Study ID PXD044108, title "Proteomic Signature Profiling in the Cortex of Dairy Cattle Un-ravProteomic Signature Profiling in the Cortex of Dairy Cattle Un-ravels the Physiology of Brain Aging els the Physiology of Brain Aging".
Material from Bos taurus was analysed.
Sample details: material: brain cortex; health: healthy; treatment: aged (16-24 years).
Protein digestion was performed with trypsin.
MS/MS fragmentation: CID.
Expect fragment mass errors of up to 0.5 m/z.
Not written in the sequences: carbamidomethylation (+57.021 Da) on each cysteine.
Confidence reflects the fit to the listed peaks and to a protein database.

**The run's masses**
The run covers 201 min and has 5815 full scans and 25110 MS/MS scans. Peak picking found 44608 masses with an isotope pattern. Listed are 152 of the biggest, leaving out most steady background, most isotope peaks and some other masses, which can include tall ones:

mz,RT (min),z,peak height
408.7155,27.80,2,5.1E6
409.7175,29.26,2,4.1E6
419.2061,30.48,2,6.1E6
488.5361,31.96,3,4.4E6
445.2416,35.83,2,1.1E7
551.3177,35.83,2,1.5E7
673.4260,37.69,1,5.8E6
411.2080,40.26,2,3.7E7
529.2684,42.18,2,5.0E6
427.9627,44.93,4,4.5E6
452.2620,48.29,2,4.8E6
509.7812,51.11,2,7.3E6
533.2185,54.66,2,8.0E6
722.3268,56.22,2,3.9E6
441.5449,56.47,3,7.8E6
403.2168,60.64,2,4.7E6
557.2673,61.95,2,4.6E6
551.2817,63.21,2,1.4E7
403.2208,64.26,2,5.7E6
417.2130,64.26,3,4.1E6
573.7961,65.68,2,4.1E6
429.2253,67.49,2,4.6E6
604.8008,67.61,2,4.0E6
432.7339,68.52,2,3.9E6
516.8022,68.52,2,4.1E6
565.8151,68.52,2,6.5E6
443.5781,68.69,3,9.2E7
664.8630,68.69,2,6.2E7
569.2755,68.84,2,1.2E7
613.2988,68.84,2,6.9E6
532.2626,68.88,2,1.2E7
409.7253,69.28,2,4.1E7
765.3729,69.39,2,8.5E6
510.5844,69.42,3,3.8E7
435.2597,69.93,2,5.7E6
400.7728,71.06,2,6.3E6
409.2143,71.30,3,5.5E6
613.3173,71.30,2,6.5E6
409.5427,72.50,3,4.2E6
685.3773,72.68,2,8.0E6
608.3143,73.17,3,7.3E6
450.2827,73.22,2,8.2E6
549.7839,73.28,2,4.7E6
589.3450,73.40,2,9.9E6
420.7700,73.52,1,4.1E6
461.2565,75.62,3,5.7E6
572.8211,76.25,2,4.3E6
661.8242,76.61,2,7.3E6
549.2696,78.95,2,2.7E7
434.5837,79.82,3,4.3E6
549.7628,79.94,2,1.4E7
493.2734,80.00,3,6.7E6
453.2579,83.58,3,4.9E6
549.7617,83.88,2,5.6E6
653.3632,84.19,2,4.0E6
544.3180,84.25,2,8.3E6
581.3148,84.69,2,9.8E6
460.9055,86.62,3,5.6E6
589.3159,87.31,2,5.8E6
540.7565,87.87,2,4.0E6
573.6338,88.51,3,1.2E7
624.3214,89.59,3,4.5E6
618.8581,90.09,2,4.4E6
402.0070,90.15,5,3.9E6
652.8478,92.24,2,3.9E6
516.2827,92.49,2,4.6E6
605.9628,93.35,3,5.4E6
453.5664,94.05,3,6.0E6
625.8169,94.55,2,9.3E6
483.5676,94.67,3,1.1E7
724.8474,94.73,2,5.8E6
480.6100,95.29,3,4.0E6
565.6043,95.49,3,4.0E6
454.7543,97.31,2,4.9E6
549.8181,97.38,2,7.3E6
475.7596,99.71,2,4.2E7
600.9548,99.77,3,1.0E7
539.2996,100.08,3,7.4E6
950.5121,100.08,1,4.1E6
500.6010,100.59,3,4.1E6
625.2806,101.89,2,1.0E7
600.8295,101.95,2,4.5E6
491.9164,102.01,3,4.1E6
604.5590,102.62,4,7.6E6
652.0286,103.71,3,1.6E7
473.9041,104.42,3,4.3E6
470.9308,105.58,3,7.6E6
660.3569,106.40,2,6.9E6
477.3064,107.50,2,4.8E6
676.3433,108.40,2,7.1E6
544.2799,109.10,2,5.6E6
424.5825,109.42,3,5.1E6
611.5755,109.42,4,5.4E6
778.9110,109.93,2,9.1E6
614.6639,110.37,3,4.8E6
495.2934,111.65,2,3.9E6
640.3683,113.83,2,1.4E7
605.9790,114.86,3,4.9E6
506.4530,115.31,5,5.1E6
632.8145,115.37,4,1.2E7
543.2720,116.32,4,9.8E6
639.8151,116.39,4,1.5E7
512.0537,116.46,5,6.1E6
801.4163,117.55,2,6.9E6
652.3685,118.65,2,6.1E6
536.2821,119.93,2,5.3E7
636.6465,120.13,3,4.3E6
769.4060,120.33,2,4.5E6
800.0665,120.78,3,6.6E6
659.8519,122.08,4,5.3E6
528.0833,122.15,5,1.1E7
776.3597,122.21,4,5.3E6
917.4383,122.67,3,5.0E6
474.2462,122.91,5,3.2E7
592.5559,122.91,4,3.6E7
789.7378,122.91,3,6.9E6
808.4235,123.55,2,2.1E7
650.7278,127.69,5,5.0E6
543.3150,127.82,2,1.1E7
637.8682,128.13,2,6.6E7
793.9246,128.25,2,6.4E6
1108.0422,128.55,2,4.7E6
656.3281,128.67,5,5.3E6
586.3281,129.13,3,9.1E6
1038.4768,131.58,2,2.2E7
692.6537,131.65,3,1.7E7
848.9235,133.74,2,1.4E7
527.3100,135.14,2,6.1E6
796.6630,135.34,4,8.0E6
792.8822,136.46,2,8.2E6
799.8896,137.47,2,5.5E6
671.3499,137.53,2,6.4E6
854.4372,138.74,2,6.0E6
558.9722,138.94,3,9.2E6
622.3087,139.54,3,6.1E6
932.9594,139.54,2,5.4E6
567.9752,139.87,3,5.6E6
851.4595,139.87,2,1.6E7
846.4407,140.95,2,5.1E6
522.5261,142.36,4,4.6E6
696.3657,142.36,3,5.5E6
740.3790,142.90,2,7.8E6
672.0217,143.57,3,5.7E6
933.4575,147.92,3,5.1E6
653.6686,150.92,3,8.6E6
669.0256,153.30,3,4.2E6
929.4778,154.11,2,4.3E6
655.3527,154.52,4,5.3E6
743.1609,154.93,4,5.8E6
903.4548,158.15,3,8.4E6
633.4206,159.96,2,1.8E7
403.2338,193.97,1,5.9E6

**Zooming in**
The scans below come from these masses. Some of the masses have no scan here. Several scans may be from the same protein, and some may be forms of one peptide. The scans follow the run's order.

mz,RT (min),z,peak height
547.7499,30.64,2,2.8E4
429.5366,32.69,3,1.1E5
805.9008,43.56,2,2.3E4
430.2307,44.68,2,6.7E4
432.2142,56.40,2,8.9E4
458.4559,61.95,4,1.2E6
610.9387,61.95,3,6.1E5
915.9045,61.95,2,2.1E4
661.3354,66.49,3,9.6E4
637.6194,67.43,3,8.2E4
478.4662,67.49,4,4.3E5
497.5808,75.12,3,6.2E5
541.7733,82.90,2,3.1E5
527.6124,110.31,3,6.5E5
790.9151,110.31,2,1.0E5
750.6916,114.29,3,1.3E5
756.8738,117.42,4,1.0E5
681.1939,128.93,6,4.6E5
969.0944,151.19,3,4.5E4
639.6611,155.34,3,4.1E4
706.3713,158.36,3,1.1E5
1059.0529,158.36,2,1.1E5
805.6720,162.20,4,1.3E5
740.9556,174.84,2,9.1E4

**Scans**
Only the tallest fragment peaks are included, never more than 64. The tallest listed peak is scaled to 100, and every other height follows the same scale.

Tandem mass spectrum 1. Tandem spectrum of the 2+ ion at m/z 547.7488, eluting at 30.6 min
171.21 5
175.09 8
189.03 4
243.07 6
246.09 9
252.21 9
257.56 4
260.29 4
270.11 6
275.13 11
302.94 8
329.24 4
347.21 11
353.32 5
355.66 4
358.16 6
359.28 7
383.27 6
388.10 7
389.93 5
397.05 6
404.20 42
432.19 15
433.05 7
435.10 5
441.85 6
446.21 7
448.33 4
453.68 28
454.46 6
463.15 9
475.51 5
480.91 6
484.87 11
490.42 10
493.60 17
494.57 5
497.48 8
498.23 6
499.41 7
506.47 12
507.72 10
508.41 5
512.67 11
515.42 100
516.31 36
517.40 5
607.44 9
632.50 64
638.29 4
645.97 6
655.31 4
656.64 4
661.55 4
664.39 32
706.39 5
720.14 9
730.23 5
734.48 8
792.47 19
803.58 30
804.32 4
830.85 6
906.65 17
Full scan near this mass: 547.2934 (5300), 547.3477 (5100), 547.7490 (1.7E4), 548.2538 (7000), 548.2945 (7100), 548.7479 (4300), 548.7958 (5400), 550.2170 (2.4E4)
Top hit: LNCPFCGAR
How sure: 90%
Next best: none close
Ion assignments:
175.09	y1 +R
246.09	y2 +A
463.15	y4 +CG
388.10	b3 +LNC
632.50	b5 +PF
792.47	b6 +C
446.21	y4-NH3

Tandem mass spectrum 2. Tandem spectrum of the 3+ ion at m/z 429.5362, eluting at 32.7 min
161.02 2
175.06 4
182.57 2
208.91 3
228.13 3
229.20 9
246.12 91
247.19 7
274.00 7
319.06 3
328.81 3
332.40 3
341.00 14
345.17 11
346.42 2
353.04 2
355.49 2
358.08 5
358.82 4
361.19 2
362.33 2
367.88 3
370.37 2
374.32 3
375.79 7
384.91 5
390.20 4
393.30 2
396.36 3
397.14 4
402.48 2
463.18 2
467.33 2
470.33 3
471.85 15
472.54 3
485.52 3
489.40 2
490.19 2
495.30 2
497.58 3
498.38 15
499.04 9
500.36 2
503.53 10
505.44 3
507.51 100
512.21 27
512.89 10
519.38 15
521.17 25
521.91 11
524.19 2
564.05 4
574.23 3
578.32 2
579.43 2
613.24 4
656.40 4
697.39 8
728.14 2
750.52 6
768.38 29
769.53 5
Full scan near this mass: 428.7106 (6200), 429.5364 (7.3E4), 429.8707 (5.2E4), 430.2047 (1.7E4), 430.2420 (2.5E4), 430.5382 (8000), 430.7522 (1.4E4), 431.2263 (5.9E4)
Top hit: CLATNAHGTDAR
How sure: 99%
Next best: none close
Ion assignments:
175.06	y1 +R
246.12	y2 +A
361.19	y3 +D
519.38	y5 +GT
656.40	y6 +H
328.81	y6²⁺
471.85	y9²⁺ +TNA
507.51	y10²⁺ +A
345.17	b3 +CLA
768.38	b7
521.17	b10²⁺ +GTD
228.13	y2-H2O
229.20	y2-NH3
498.38	y10-H2O²⁺
613.24	b6-H2O
512.21	b10-H2O²⁺
769.53	b7 M+1

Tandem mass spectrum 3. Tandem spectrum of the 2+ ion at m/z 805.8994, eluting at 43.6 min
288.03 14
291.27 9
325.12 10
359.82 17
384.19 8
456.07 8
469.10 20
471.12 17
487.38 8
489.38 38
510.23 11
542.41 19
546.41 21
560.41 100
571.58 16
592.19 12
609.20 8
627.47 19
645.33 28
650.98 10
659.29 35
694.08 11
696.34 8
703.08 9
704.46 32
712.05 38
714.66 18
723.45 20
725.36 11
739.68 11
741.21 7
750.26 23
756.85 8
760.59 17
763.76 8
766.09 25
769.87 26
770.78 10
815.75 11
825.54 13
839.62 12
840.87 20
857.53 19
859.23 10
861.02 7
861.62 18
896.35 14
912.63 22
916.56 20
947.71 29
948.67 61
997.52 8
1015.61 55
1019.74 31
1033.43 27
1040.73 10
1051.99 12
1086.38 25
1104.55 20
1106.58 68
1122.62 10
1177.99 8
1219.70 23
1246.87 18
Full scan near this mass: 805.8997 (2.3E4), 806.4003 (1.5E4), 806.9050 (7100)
Top hit: TSTGSASASTTVAPTGSK
How sure: 99%
Next best: none close
Ion assignments:
291.27	y3 +GSK
489.38	y5 +PT
560.41	y6 +A
659.29	y7 +V
760.59	y8 +T
861.62	y9 +T
948.67	y10 +S
1019.74	y11 +A
1106.58	y12 +S
712.05	y16²⁺
592.19	b7
750.26	b9 +AS
1122.62	b13
1219.70	b14 +P
542.41	y6-H2O
487.38	b6-H2O
645.33	b8-H2O
1033.43	b12-H2O
1104.55	b13-H2O

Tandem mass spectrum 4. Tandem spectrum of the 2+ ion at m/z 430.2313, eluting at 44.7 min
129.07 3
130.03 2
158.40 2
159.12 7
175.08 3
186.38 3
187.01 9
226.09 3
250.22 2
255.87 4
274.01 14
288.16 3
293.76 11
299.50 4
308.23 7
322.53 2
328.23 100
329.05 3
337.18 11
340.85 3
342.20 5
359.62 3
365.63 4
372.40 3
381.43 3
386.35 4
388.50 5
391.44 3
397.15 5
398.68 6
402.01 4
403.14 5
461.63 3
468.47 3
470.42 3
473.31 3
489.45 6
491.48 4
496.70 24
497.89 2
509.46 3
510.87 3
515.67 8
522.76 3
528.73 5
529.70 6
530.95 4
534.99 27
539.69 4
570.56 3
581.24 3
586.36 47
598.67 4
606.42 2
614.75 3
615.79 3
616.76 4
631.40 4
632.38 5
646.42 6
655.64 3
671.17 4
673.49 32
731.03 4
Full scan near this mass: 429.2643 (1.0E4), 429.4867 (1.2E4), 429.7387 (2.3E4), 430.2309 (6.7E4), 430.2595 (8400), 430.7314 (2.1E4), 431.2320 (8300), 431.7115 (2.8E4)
Top hit: DASPSALAK
How sure: 99%
Next best: none close
Ion assignments:
586.36	y6
293.76	y6²⁺
673.49	y7 +S
337.18	y7²⁺
187.01	b2 +DA
274.01	b3 +S
328.23	y7-H2O²⁺
159.12	a2

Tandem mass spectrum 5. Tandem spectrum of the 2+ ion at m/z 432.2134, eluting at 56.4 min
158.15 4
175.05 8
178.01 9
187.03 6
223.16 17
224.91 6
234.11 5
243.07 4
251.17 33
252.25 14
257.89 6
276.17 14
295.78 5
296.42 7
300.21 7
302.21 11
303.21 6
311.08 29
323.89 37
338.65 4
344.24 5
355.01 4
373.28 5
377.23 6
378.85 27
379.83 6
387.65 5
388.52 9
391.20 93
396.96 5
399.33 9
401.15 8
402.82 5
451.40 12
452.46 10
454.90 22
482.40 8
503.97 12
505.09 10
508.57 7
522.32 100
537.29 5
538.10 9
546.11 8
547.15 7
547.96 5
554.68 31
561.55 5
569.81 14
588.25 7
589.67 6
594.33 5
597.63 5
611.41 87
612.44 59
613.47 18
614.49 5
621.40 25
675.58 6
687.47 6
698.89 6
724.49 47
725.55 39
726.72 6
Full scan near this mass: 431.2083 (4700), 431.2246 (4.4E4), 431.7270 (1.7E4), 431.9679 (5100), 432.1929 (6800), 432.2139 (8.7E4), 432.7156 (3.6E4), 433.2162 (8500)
Top hit: ELVMDEK
How sure: 90%
Next best: none close
Ion assignments:
276.17	y2 +EK
391.20	y3 +D
522.32	y4 +M
621.40	y5 +V
243.07	b2 +EL
588.25	b5 +VMD
373.28	y3-H2O

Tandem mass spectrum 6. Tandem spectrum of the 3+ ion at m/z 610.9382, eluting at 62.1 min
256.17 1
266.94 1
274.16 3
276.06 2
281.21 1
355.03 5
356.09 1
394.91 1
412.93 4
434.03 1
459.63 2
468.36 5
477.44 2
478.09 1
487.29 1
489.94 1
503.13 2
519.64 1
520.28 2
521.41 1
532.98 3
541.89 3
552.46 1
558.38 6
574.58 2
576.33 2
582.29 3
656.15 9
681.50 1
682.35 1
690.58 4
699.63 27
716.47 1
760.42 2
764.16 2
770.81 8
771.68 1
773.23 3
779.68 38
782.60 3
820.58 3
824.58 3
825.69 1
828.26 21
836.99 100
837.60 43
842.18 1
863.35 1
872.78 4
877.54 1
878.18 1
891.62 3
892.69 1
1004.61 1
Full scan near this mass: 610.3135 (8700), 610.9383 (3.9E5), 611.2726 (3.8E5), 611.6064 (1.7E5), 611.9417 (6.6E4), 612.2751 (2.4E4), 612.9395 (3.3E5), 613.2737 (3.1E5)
Top hit: SADCSVEEEPWKHEK
How sure: 99%
Next best: none close
Ion assignments:
276.06	y2 +EK
824.58	y6
541.89	y8²⁺ +EE
656.15	y10²⁺ +VE
699.63	y11²⁺ +S
779.68	y12²⁺ +C
836.99	y13²⁺ +D
558.38	y13³⁺
274.16	b3 +SAD
468.36	y7-H2O²⁺
503.13	b5-H2O
828.26	y13-H2O²⁺ or y13-NH3²⁺
825.69	y6 M+1

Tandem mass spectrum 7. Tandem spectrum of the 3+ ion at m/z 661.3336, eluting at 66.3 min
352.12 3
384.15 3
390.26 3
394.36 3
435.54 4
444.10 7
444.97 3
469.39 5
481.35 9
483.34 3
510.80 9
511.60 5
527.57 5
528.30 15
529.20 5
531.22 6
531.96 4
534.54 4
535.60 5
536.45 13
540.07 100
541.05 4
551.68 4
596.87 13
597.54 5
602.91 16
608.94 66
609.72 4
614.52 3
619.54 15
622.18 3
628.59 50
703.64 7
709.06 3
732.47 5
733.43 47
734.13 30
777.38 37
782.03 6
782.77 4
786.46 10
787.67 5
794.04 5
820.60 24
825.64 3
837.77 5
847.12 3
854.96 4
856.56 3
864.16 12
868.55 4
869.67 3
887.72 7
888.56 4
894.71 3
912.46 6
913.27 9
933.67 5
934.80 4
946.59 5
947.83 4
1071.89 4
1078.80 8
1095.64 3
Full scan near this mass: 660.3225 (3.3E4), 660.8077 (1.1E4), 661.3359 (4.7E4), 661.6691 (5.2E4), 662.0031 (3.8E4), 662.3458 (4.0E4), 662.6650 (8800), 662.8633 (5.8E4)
Top hit: TGPSSSPIPSPSPSPTDSKR
How sure: 99%
Next best: none close
Ion assignments:
390.26	y3 +SKR
536.45	y10²⁺
628.59	y12²⁺ +PS
733.43	y14²⁺ +PI
777.38	y15²⁺ +S
820.60	y16²⁺ +S
864.16	y17²⁺ +S
912.46	y18²⁺ +P
608.94	y18³⁺
1095.64	b12
596.87	b13²⁺ +P
619.54	y12-H2O²⁺
602.91	y18-H2O³⁺

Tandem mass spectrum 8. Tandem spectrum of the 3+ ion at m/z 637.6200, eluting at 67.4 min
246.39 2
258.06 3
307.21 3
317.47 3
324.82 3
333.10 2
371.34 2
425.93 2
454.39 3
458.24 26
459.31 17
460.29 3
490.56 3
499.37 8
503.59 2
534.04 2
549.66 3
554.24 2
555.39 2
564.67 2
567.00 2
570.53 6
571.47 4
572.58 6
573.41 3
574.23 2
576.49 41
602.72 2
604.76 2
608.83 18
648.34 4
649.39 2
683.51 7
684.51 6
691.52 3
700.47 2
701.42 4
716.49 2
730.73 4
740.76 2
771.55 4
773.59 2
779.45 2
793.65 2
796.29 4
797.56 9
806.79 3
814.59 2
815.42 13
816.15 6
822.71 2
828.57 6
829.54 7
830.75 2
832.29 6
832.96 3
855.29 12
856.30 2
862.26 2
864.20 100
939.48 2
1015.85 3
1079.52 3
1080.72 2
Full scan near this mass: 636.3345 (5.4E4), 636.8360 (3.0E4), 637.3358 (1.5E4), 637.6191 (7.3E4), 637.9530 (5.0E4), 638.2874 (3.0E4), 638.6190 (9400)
Top hit: SPPGLCNMYQDGHHAAR
How sure: 90%
Next best: none close
Ion assignments:
454.39	y4
648.34	y6 +GH
815.42	y14²⁺
864.20	y15²⁺ +P
576.49	y15³⁺
608.83	y16³⁺ +P
797.56	b14²⁺
855.29	y15-H2O²⁺ or y15-NH3²⁺
649.39	y6 M+1

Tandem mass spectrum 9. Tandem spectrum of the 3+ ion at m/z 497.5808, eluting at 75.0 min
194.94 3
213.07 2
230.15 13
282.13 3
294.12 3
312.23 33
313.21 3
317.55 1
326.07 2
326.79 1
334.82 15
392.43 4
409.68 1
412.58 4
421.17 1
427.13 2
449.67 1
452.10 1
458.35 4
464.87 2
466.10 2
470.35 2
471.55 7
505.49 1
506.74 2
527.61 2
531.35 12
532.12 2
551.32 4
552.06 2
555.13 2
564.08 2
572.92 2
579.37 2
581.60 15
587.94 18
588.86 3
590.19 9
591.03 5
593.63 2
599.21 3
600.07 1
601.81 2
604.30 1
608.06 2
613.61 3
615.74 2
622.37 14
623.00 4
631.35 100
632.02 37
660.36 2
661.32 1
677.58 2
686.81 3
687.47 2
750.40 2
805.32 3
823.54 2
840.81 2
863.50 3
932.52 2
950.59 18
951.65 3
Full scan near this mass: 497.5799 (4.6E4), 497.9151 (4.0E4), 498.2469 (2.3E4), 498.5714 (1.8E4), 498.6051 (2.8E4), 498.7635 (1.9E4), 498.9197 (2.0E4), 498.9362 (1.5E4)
Top hit: TQSIYDDLKN(+0.98)HR
How sure: 98%
Next best: none close
Ion assignments:
312.23	y2 +HR
427.13	y3 +N(+0.98)
334.82	y5²⁺ +LK
531.35	y8²⁺ +YDD
587.94	y9²⁺ +I
631.35	y10²⁺ +S
230.15	b2 +TQ
590.19	b10²⁺
622.37	y10-H2O²⁺
213.07	b2-NH3
805.32	b7-H2O
581.60	b10-H2O²⁺

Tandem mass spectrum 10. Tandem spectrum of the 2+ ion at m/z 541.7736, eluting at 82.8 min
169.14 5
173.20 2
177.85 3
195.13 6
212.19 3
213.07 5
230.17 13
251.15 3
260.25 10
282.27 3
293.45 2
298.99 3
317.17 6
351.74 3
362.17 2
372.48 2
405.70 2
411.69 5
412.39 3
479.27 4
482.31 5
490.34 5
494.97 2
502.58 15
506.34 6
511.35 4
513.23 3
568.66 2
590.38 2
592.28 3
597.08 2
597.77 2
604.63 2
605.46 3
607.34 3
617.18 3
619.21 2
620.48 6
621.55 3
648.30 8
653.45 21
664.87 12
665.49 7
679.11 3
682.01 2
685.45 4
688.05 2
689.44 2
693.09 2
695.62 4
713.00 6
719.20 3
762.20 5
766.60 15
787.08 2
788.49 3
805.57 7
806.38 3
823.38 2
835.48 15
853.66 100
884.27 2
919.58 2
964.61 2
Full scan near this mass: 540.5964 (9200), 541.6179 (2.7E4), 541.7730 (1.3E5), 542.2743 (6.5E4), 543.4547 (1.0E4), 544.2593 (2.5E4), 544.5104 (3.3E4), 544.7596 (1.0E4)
Top hit: TQSIYDDLK
How sure: 99%
Next best: none close
Ion assignments:
260.25	y2 +LK
490.34	y4 +DD
653.45	y5 +Y
766.60	y6 +I
853.66	y7 +S
230.17	b2 +TQ
317.17	b3 +S
823.38	b7
835.48	y7-H2O
964.61	y8-NH3
212.19	b2-H2O
213.07	b2-NH3
919.58	b8-NH3

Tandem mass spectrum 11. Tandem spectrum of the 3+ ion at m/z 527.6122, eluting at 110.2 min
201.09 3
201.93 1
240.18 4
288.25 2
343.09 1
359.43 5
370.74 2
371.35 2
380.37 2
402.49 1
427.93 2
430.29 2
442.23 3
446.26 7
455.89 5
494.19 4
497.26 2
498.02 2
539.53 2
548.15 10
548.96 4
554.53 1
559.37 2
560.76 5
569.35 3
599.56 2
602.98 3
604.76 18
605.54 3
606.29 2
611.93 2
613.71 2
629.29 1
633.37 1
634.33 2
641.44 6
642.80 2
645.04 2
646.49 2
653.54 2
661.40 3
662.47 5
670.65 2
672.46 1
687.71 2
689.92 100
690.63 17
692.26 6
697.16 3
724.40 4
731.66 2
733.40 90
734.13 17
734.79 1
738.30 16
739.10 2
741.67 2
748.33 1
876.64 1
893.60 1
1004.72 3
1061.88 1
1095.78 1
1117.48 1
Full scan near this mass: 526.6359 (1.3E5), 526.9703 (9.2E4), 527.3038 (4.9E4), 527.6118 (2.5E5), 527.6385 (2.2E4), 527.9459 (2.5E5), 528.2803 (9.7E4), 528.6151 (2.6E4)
Top hit: EQWAHLEQLSAIR
How sure: 90%
Next best: none close
Ion assignments:
288.25	y2 +IR
359.43	y3 +A
446.26	y4 +S
559.37	y5 +L
569.35	y10²⁺
662.47	y11²⁺ +W
240.18	b2-H2O

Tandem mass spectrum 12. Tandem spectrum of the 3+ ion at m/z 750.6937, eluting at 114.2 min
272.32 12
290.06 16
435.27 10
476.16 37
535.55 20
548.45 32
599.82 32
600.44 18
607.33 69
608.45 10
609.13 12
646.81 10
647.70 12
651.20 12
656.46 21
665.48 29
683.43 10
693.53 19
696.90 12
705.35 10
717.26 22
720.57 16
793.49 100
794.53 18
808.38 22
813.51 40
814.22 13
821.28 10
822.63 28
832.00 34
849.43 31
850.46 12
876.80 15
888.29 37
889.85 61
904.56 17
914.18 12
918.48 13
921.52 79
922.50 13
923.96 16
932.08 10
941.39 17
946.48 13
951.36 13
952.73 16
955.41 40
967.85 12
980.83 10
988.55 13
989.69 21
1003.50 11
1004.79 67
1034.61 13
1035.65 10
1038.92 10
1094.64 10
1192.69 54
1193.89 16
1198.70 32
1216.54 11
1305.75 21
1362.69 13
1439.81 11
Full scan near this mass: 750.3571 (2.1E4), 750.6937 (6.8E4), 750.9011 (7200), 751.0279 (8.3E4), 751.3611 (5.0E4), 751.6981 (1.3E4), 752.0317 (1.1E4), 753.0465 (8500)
Top hit: ELVMDEKNQEIQWMETAR
How sure: 99%
Next best: none close
Ion assignments:
476.16	y4
607.33	y5 +M
793.49	y6 +W
921.52	y7 +Q
1034.61	y8 +I
646.81	y10²⁺ +QE
832.00	y13²⁺ +EKN
889.85	y14²⁺ +D
955.41	y15²⁺ +M
1004.79	y16²⁺ +V
717.26	b6
1216.54	b10
609.13	b10²⁺
665.48	b11²⁺ +I
822.63	b13²⁺ +QW
888.29	b14²⁺ +M
952.73	b15²⁺ +E
1038.92	b17²⁺ +TA
941.39	b8-H2O
599.82	b10-H2O²⁺
656.46	b11-H2O²⁺
720.57	b12-H2O²⁺
813.51	b13-H2O²⁺
608.45	y5 M+1
794.53	y6 M+1
922.50	y7 M+1
1035.65	y8 M+1

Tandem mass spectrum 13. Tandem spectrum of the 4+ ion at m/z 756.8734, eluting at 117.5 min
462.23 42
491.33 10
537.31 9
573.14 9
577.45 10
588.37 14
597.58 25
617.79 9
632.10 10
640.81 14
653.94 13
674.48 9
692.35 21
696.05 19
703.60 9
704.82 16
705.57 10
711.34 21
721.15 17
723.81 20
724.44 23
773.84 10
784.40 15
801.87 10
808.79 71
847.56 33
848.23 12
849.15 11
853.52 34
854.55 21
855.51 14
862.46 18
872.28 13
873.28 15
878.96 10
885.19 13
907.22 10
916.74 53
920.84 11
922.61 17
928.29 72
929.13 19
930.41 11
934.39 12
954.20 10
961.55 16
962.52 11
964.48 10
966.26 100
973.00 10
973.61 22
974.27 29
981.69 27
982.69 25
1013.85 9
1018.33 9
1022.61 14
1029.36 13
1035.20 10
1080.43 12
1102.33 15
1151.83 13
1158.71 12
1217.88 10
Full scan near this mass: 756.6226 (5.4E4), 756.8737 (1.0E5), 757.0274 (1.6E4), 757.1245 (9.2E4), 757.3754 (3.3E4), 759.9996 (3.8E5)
Top hit: KLLEAHEEQNSEAYTEAVKEFDSISR isolated at M+1
How sure: 50%
Next best: KLLEAHEEQN(+0.98)SEAYTEAVKEFDSISR (15%); KLLEAHEEQ(+0.98)NSEAYTEAVKEFDSISR (10%)
Ion assignments (top candidate):
462.23	y4
577.45	y5 +D
724.44	y6 +F
853.52	y7 +E
981.69	y8 +K
1151.83	y10 +AV
808.79	y14²⁺
873.28	y15²⁺ +E
916.74	y16²⁺ +S
973.61	y17²⁺ +N
1102.33	y19²⁺ +EQ
847.56	y22³⁺ +AHE
966.26	y25³⁺ +LLE
674.48	b6-H2O
692.35	b6 or y18³⁺
928.29	y24³⁺ or b16-H2O²⁺
854.55	y7 M+1

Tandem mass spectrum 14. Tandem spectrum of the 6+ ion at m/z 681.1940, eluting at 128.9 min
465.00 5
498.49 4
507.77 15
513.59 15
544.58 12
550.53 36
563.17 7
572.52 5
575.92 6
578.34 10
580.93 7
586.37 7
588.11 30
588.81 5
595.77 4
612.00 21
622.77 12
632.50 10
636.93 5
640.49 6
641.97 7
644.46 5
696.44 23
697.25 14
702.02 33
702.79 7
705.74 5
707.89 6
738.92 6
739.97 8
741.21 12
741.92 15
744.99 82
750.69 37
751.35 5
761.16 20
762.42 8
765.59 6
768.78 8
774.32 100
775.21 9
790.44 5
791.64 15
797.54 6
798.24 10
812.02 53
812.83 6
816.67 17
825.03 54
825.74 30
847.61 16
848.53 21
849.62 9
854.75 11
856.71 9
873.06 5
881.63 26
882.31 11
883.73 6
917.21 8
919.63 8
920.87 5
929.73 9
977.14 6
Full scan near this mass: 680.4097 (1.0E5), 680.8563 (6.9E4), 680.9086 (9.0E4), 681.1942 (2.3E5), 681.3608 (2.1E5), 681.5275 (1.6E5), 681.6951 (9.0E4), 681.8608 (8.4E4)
Top hit: not identified

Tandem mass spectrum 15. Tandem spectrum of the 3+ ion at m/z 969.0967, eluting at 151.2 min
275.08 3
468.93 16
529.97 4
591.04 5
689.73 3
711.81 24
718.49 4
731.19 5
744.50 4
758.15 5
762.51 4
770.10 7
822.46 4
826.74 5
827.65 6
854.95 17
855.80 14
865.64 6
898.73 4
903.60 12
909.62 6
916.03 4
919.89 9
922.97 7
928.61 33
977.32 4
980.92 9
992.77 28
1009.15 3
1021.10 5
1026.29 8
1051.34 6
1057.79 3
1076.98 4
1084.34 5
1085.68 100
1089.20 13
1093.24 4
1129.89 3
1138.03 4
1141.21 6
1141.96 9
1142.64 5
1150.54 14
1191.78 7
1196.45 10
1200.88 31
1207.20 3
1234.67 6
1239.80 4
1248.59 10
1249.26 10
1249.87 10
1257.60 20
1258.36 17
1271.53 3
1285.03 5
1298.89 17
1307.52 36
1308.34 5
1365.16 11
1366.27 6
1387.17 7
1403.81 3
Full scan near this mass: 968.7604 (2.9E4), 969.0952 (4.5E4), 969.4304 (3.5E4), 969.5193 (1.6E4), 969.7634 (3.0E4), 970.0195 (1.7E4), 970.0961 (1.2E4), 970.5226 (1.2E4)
Top hit: MCVNTEWGAFGDDGALEDIRTEFDR isolated at M+1
How sure: 98%
Next best: none close
Ion assignments:
1051.34	y8
711.81	y12²⁺
854.95	y15²⁺ +GDD
928.61	y16²⁺ +F
992.77	y18²⁺ +GA
1085.68	y19²⁺ +W
1200.88	y21²⁺ +TE
1257.60	y22²⁺ +N
1307.52	y23²⁺ +V
1387.17	y24²⁺ +C
1196.45	b10
1234.67	b22²⁺
1248.59	y22-H2O²⁺
468.93	y7²⁺ or y12-H2O³⁺

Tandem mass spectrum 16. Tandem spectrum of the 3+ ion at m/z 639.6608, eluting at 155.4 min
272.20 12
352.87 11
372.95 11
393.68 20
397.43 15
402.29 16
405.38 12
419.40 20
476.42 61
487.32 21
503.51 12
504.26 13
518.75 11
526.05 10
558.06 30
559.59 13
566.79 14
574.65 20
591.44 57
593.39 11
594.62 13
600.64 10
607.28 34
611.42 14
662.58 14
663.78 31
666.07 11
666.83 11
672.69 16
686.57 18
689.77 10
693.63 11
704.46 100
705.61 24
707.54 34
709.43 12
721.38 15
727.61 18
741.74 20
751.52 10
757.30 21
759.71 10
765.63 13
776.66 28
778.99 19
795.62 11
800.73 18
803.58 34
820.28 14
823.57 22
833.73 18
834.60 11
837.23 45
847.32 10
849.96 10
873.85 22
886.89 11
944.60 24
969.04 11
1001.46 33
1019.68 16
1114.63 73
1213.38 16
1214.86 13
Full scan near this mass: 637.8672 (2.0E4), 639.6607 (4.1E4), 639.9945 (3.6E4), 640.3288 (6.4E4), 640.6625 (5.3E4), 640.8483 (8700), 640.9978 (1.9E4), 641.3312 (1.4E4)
Top hit: LMQMPDEVGIVIDGFPR
How sure: 99%
Next best: none close
Ion assignments:
272.20	y2 +PR
419.40	y3 +F
476.42	y4 +G
591.44	y5 +D
704.46	y6 +I
352.87	y6²⁺
803.58	y7 +V
707.54	y13²⁺
837.23	y15²⁺ +QM
944.60	b8
1001.46	b9 +G
1114.63	b10 +I
558.06	b10²⁺
607.28	b11²⁺ +V
663.78	b12²⁺ +I
823.57	b15²⁺ +DGF
402.29	y3-NH3 or y7²⁺
487.32	b4-NH3 or y9²⁺
705.61	y6 M+1

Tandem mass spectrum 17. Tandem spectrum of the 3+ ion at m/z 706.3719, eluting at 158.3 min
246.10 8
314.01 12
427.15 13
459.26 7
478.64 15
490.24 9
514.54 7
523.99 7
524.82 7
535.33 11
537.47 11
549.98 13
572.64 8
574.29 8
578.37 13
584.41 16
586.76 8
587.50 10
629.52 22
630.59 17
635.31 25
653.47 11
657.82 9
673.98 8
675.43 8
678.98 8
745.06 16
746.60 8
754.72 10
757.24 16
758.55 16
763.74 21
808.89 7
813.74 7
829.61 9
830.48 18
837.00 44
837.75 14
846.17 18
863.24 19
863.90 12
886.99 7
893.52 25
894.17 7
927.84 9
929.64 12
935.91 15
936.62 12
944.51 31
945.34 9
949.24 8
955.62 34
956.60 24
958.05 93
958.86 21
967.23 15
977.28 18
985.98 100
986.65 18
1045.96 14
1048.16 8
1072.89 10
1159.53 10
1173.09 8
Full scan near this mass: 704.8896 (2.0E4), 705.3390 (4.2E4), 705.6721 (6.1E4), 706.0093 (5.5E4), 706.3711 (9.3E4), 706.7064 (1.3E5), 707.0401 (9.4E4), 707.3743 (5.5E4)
Top hit: AIEIFEQIGANTMDNPLLK
How sure: 90%
Next best: none close
Ion assignments:
584.41	y5
830.48	y7 +MD
587.50	y11²⁺
846.17	y15²⁺
967.23	y17²⁺ +EI
314.01	b3 +AIE
427.15	b4 +I
574.29	b5 +F
944.51	b8 +EQI
929.64	b17²⁺
985.98	b18²⁺ +L
514.54	y9-H2O²⁺
837.00	y15-H2O²⁺
958.05	y17-H2O²⁺
758.55	b14-H2O²⁺
675.43	a6
945.34	b8 M+1

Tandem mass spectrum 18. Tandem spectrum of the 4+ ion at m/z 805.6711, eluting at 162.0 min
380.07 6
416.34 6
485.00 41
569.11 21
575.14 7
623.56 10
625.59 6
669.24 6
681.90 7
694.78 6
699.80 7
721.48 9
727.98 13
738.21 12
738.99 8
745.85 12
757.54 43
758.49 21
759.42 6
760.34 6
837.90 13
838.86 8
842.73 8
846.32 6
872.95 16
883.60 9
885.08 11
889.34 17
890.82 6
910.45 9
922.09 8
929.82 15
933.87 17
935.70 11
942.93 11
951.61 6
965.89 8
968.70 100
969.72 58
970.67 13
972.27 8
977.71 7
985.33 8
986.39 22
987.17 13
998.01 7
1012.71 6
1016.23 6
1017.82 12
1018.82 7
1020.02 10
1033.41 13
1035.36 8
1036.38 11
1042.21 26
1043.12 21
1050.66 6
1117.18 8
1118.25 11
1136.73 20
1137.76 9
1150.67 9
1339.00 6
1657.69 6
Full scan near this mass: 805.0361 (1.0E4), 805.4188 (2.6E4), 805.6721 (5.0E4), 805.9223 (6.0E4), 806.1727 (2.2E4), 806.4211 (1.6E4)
Top hit: APSAEVEMTAYVILAHVTAQ(+0.98)PAPNPEDLKR
How sure: 50%
Next best: APSAEVEMTAYVILAHVTAQPAPN(+0.98)PEDLKR (30%); APSAEVEMTAYVILAHVTAQPAPNPEDLKR isolated at M+1 (5%)
Ion assignments (top candidate):
416.34	y3 +LKR
757.54	y6 +PED
968.70	y8 +PN
485.00	y8²⁺
1136.73	y10 +PA
569.11	y10²⁺
669.24	y12²⁺ +AQ(+0.98)
837.90	y15²⁺ +HVT
872.95	y16²⁺ +A
929.82	y17²⁺ +L
986.39	y18²⁺ +I
1117.18	y20²⁺ +YV
846.32	y23³⁺ +MTA
889.34	y24³⁺ +E
1150.67	b11
842.73	b16²⁺
942.93	b18²⁺ +VT
951.61	y8-NH3
933.87	b18-H2O²⁺
758.49	y6 M+1
969.72	y8 M+1
1137.76	y10 M+1

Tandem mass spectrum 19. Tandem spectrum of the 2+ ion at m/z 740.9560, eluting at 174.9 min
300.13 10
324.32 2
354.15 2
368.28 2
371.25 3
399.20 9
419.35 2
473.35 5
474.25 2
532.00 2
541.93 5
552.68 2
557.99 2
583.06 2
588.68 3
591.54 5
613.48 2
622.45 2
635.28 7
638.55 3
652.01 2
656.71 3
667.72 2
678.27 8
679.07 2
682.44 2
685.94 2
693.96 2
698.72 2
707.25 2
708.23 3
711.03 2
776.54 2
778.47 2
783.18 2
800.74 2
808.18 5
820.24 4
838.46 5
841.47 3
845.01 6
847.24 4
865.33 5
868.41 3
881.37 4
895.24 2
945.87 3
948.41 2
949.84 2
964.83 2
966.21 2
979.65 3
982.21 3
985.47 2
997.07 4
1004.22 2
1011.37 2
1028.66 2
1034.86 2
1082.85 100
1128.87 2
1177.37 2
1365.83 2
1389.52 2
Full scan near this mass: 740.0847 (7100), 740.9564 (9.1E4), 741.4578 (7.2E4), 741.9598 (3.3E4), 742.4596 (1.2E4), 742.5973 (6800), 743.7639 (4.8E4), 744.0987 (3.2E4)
Top hit: GELVPSGIILELLK
How sure: 90%
Next best: none close
Ion assignments:
841.47	y7
1082.85	y10 +PSG
541.93	y10²⁺
591.54	y11²⁺ +V
300.13	b3 +GEL
399.20	b4 +V
979.65	b10
371.25	a4
838.46	a9

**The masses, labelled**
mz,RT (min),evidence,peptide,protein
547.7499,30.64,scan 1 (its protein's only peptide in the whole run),LNCPFCGAR,RNF180 (rests on one peptide)
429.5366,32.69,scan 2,CLATNAHGTDAR,ICAM5
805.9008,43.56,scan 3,TSTGSASASTTVAPTGSK,CLIP2
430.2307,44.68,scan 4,DASPSALAK,CPNE6
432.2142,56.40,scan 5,ELVMDEK,SLC4A1
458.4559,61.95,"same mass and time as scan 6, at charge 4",SADCSVEEEPWKHEK,SLC1A2
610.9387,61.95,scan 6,SADCSVEEEPWKHEK,SLC1A2
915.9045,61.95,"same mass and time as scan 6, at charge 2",SADCSVEEEPWKHEK,SLC1A2
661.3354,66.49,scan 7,TGPSSSPIPSPSPSPTDSKR,PRKCG
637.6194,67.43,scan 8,SPPGLCNMYQDGHHAAR,MBP
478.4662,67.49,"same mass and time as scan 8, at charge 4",SPPGLCNMYQDGHHAAR,MBP
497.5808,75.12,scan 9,TQSIYDDLKN(+0.98)HR,SLC1A2
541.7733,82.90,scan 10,TQSIYDDLK,SLC1A2
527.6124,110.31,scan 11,EQWAHLEQLSAIR,SPTBN1
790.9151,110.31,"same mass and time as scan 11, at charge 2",EQWAHLEQLSAIR,SPTBN1
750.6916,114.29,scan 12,ELVMDEKNQEIQWMETAR,SLC4A1
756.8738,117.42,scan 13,KLLEAHEEQNSEAYTEAVKEFDSISR isolated at M+1 (only a guess),"NAPB, if the peptide is right"
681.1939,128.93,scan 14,unassigned,-
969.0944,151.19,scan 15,MCVNTEWGAFGDDGALEDIRTEFDR isolated at M+1,HK1
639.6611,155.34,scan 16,LMQMPDEVGIVIDGFPR,Ak5
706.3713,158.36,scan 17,AIEIFEQIGANTMDNPLLK,NAPB
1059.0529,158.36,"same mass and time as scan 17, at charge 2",AIEIFEQIGANTMDNPLLK,NAPB
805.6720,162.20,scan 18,APSAEVEMTAYVILAHVTAQ(+0.98)PAPNPEDLKR (modification uncertain),A2M
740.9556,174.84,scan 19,GELVPSGIILELLK,Ak5

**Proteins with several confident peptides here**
- Scans 5 and 12: 2 peptides of Anion exchange protein (SLC4A1, Q9XSW5). These scans cover residues 73-90 of its 930 residues.
- Scans 6, 9 and 10: 3 peptides of Amino acid transporter (SLC1A2, A0AAA9TV02). These scans cover residues 519-530 and 560-574 of its 574 residues.
- Scans 16 and 19: 2 peptides of Adenylate kinase isoenzyme 5 (Ak5, A4IFD0). These scans cover residues 206-222 and 432-445 of its 562 residues.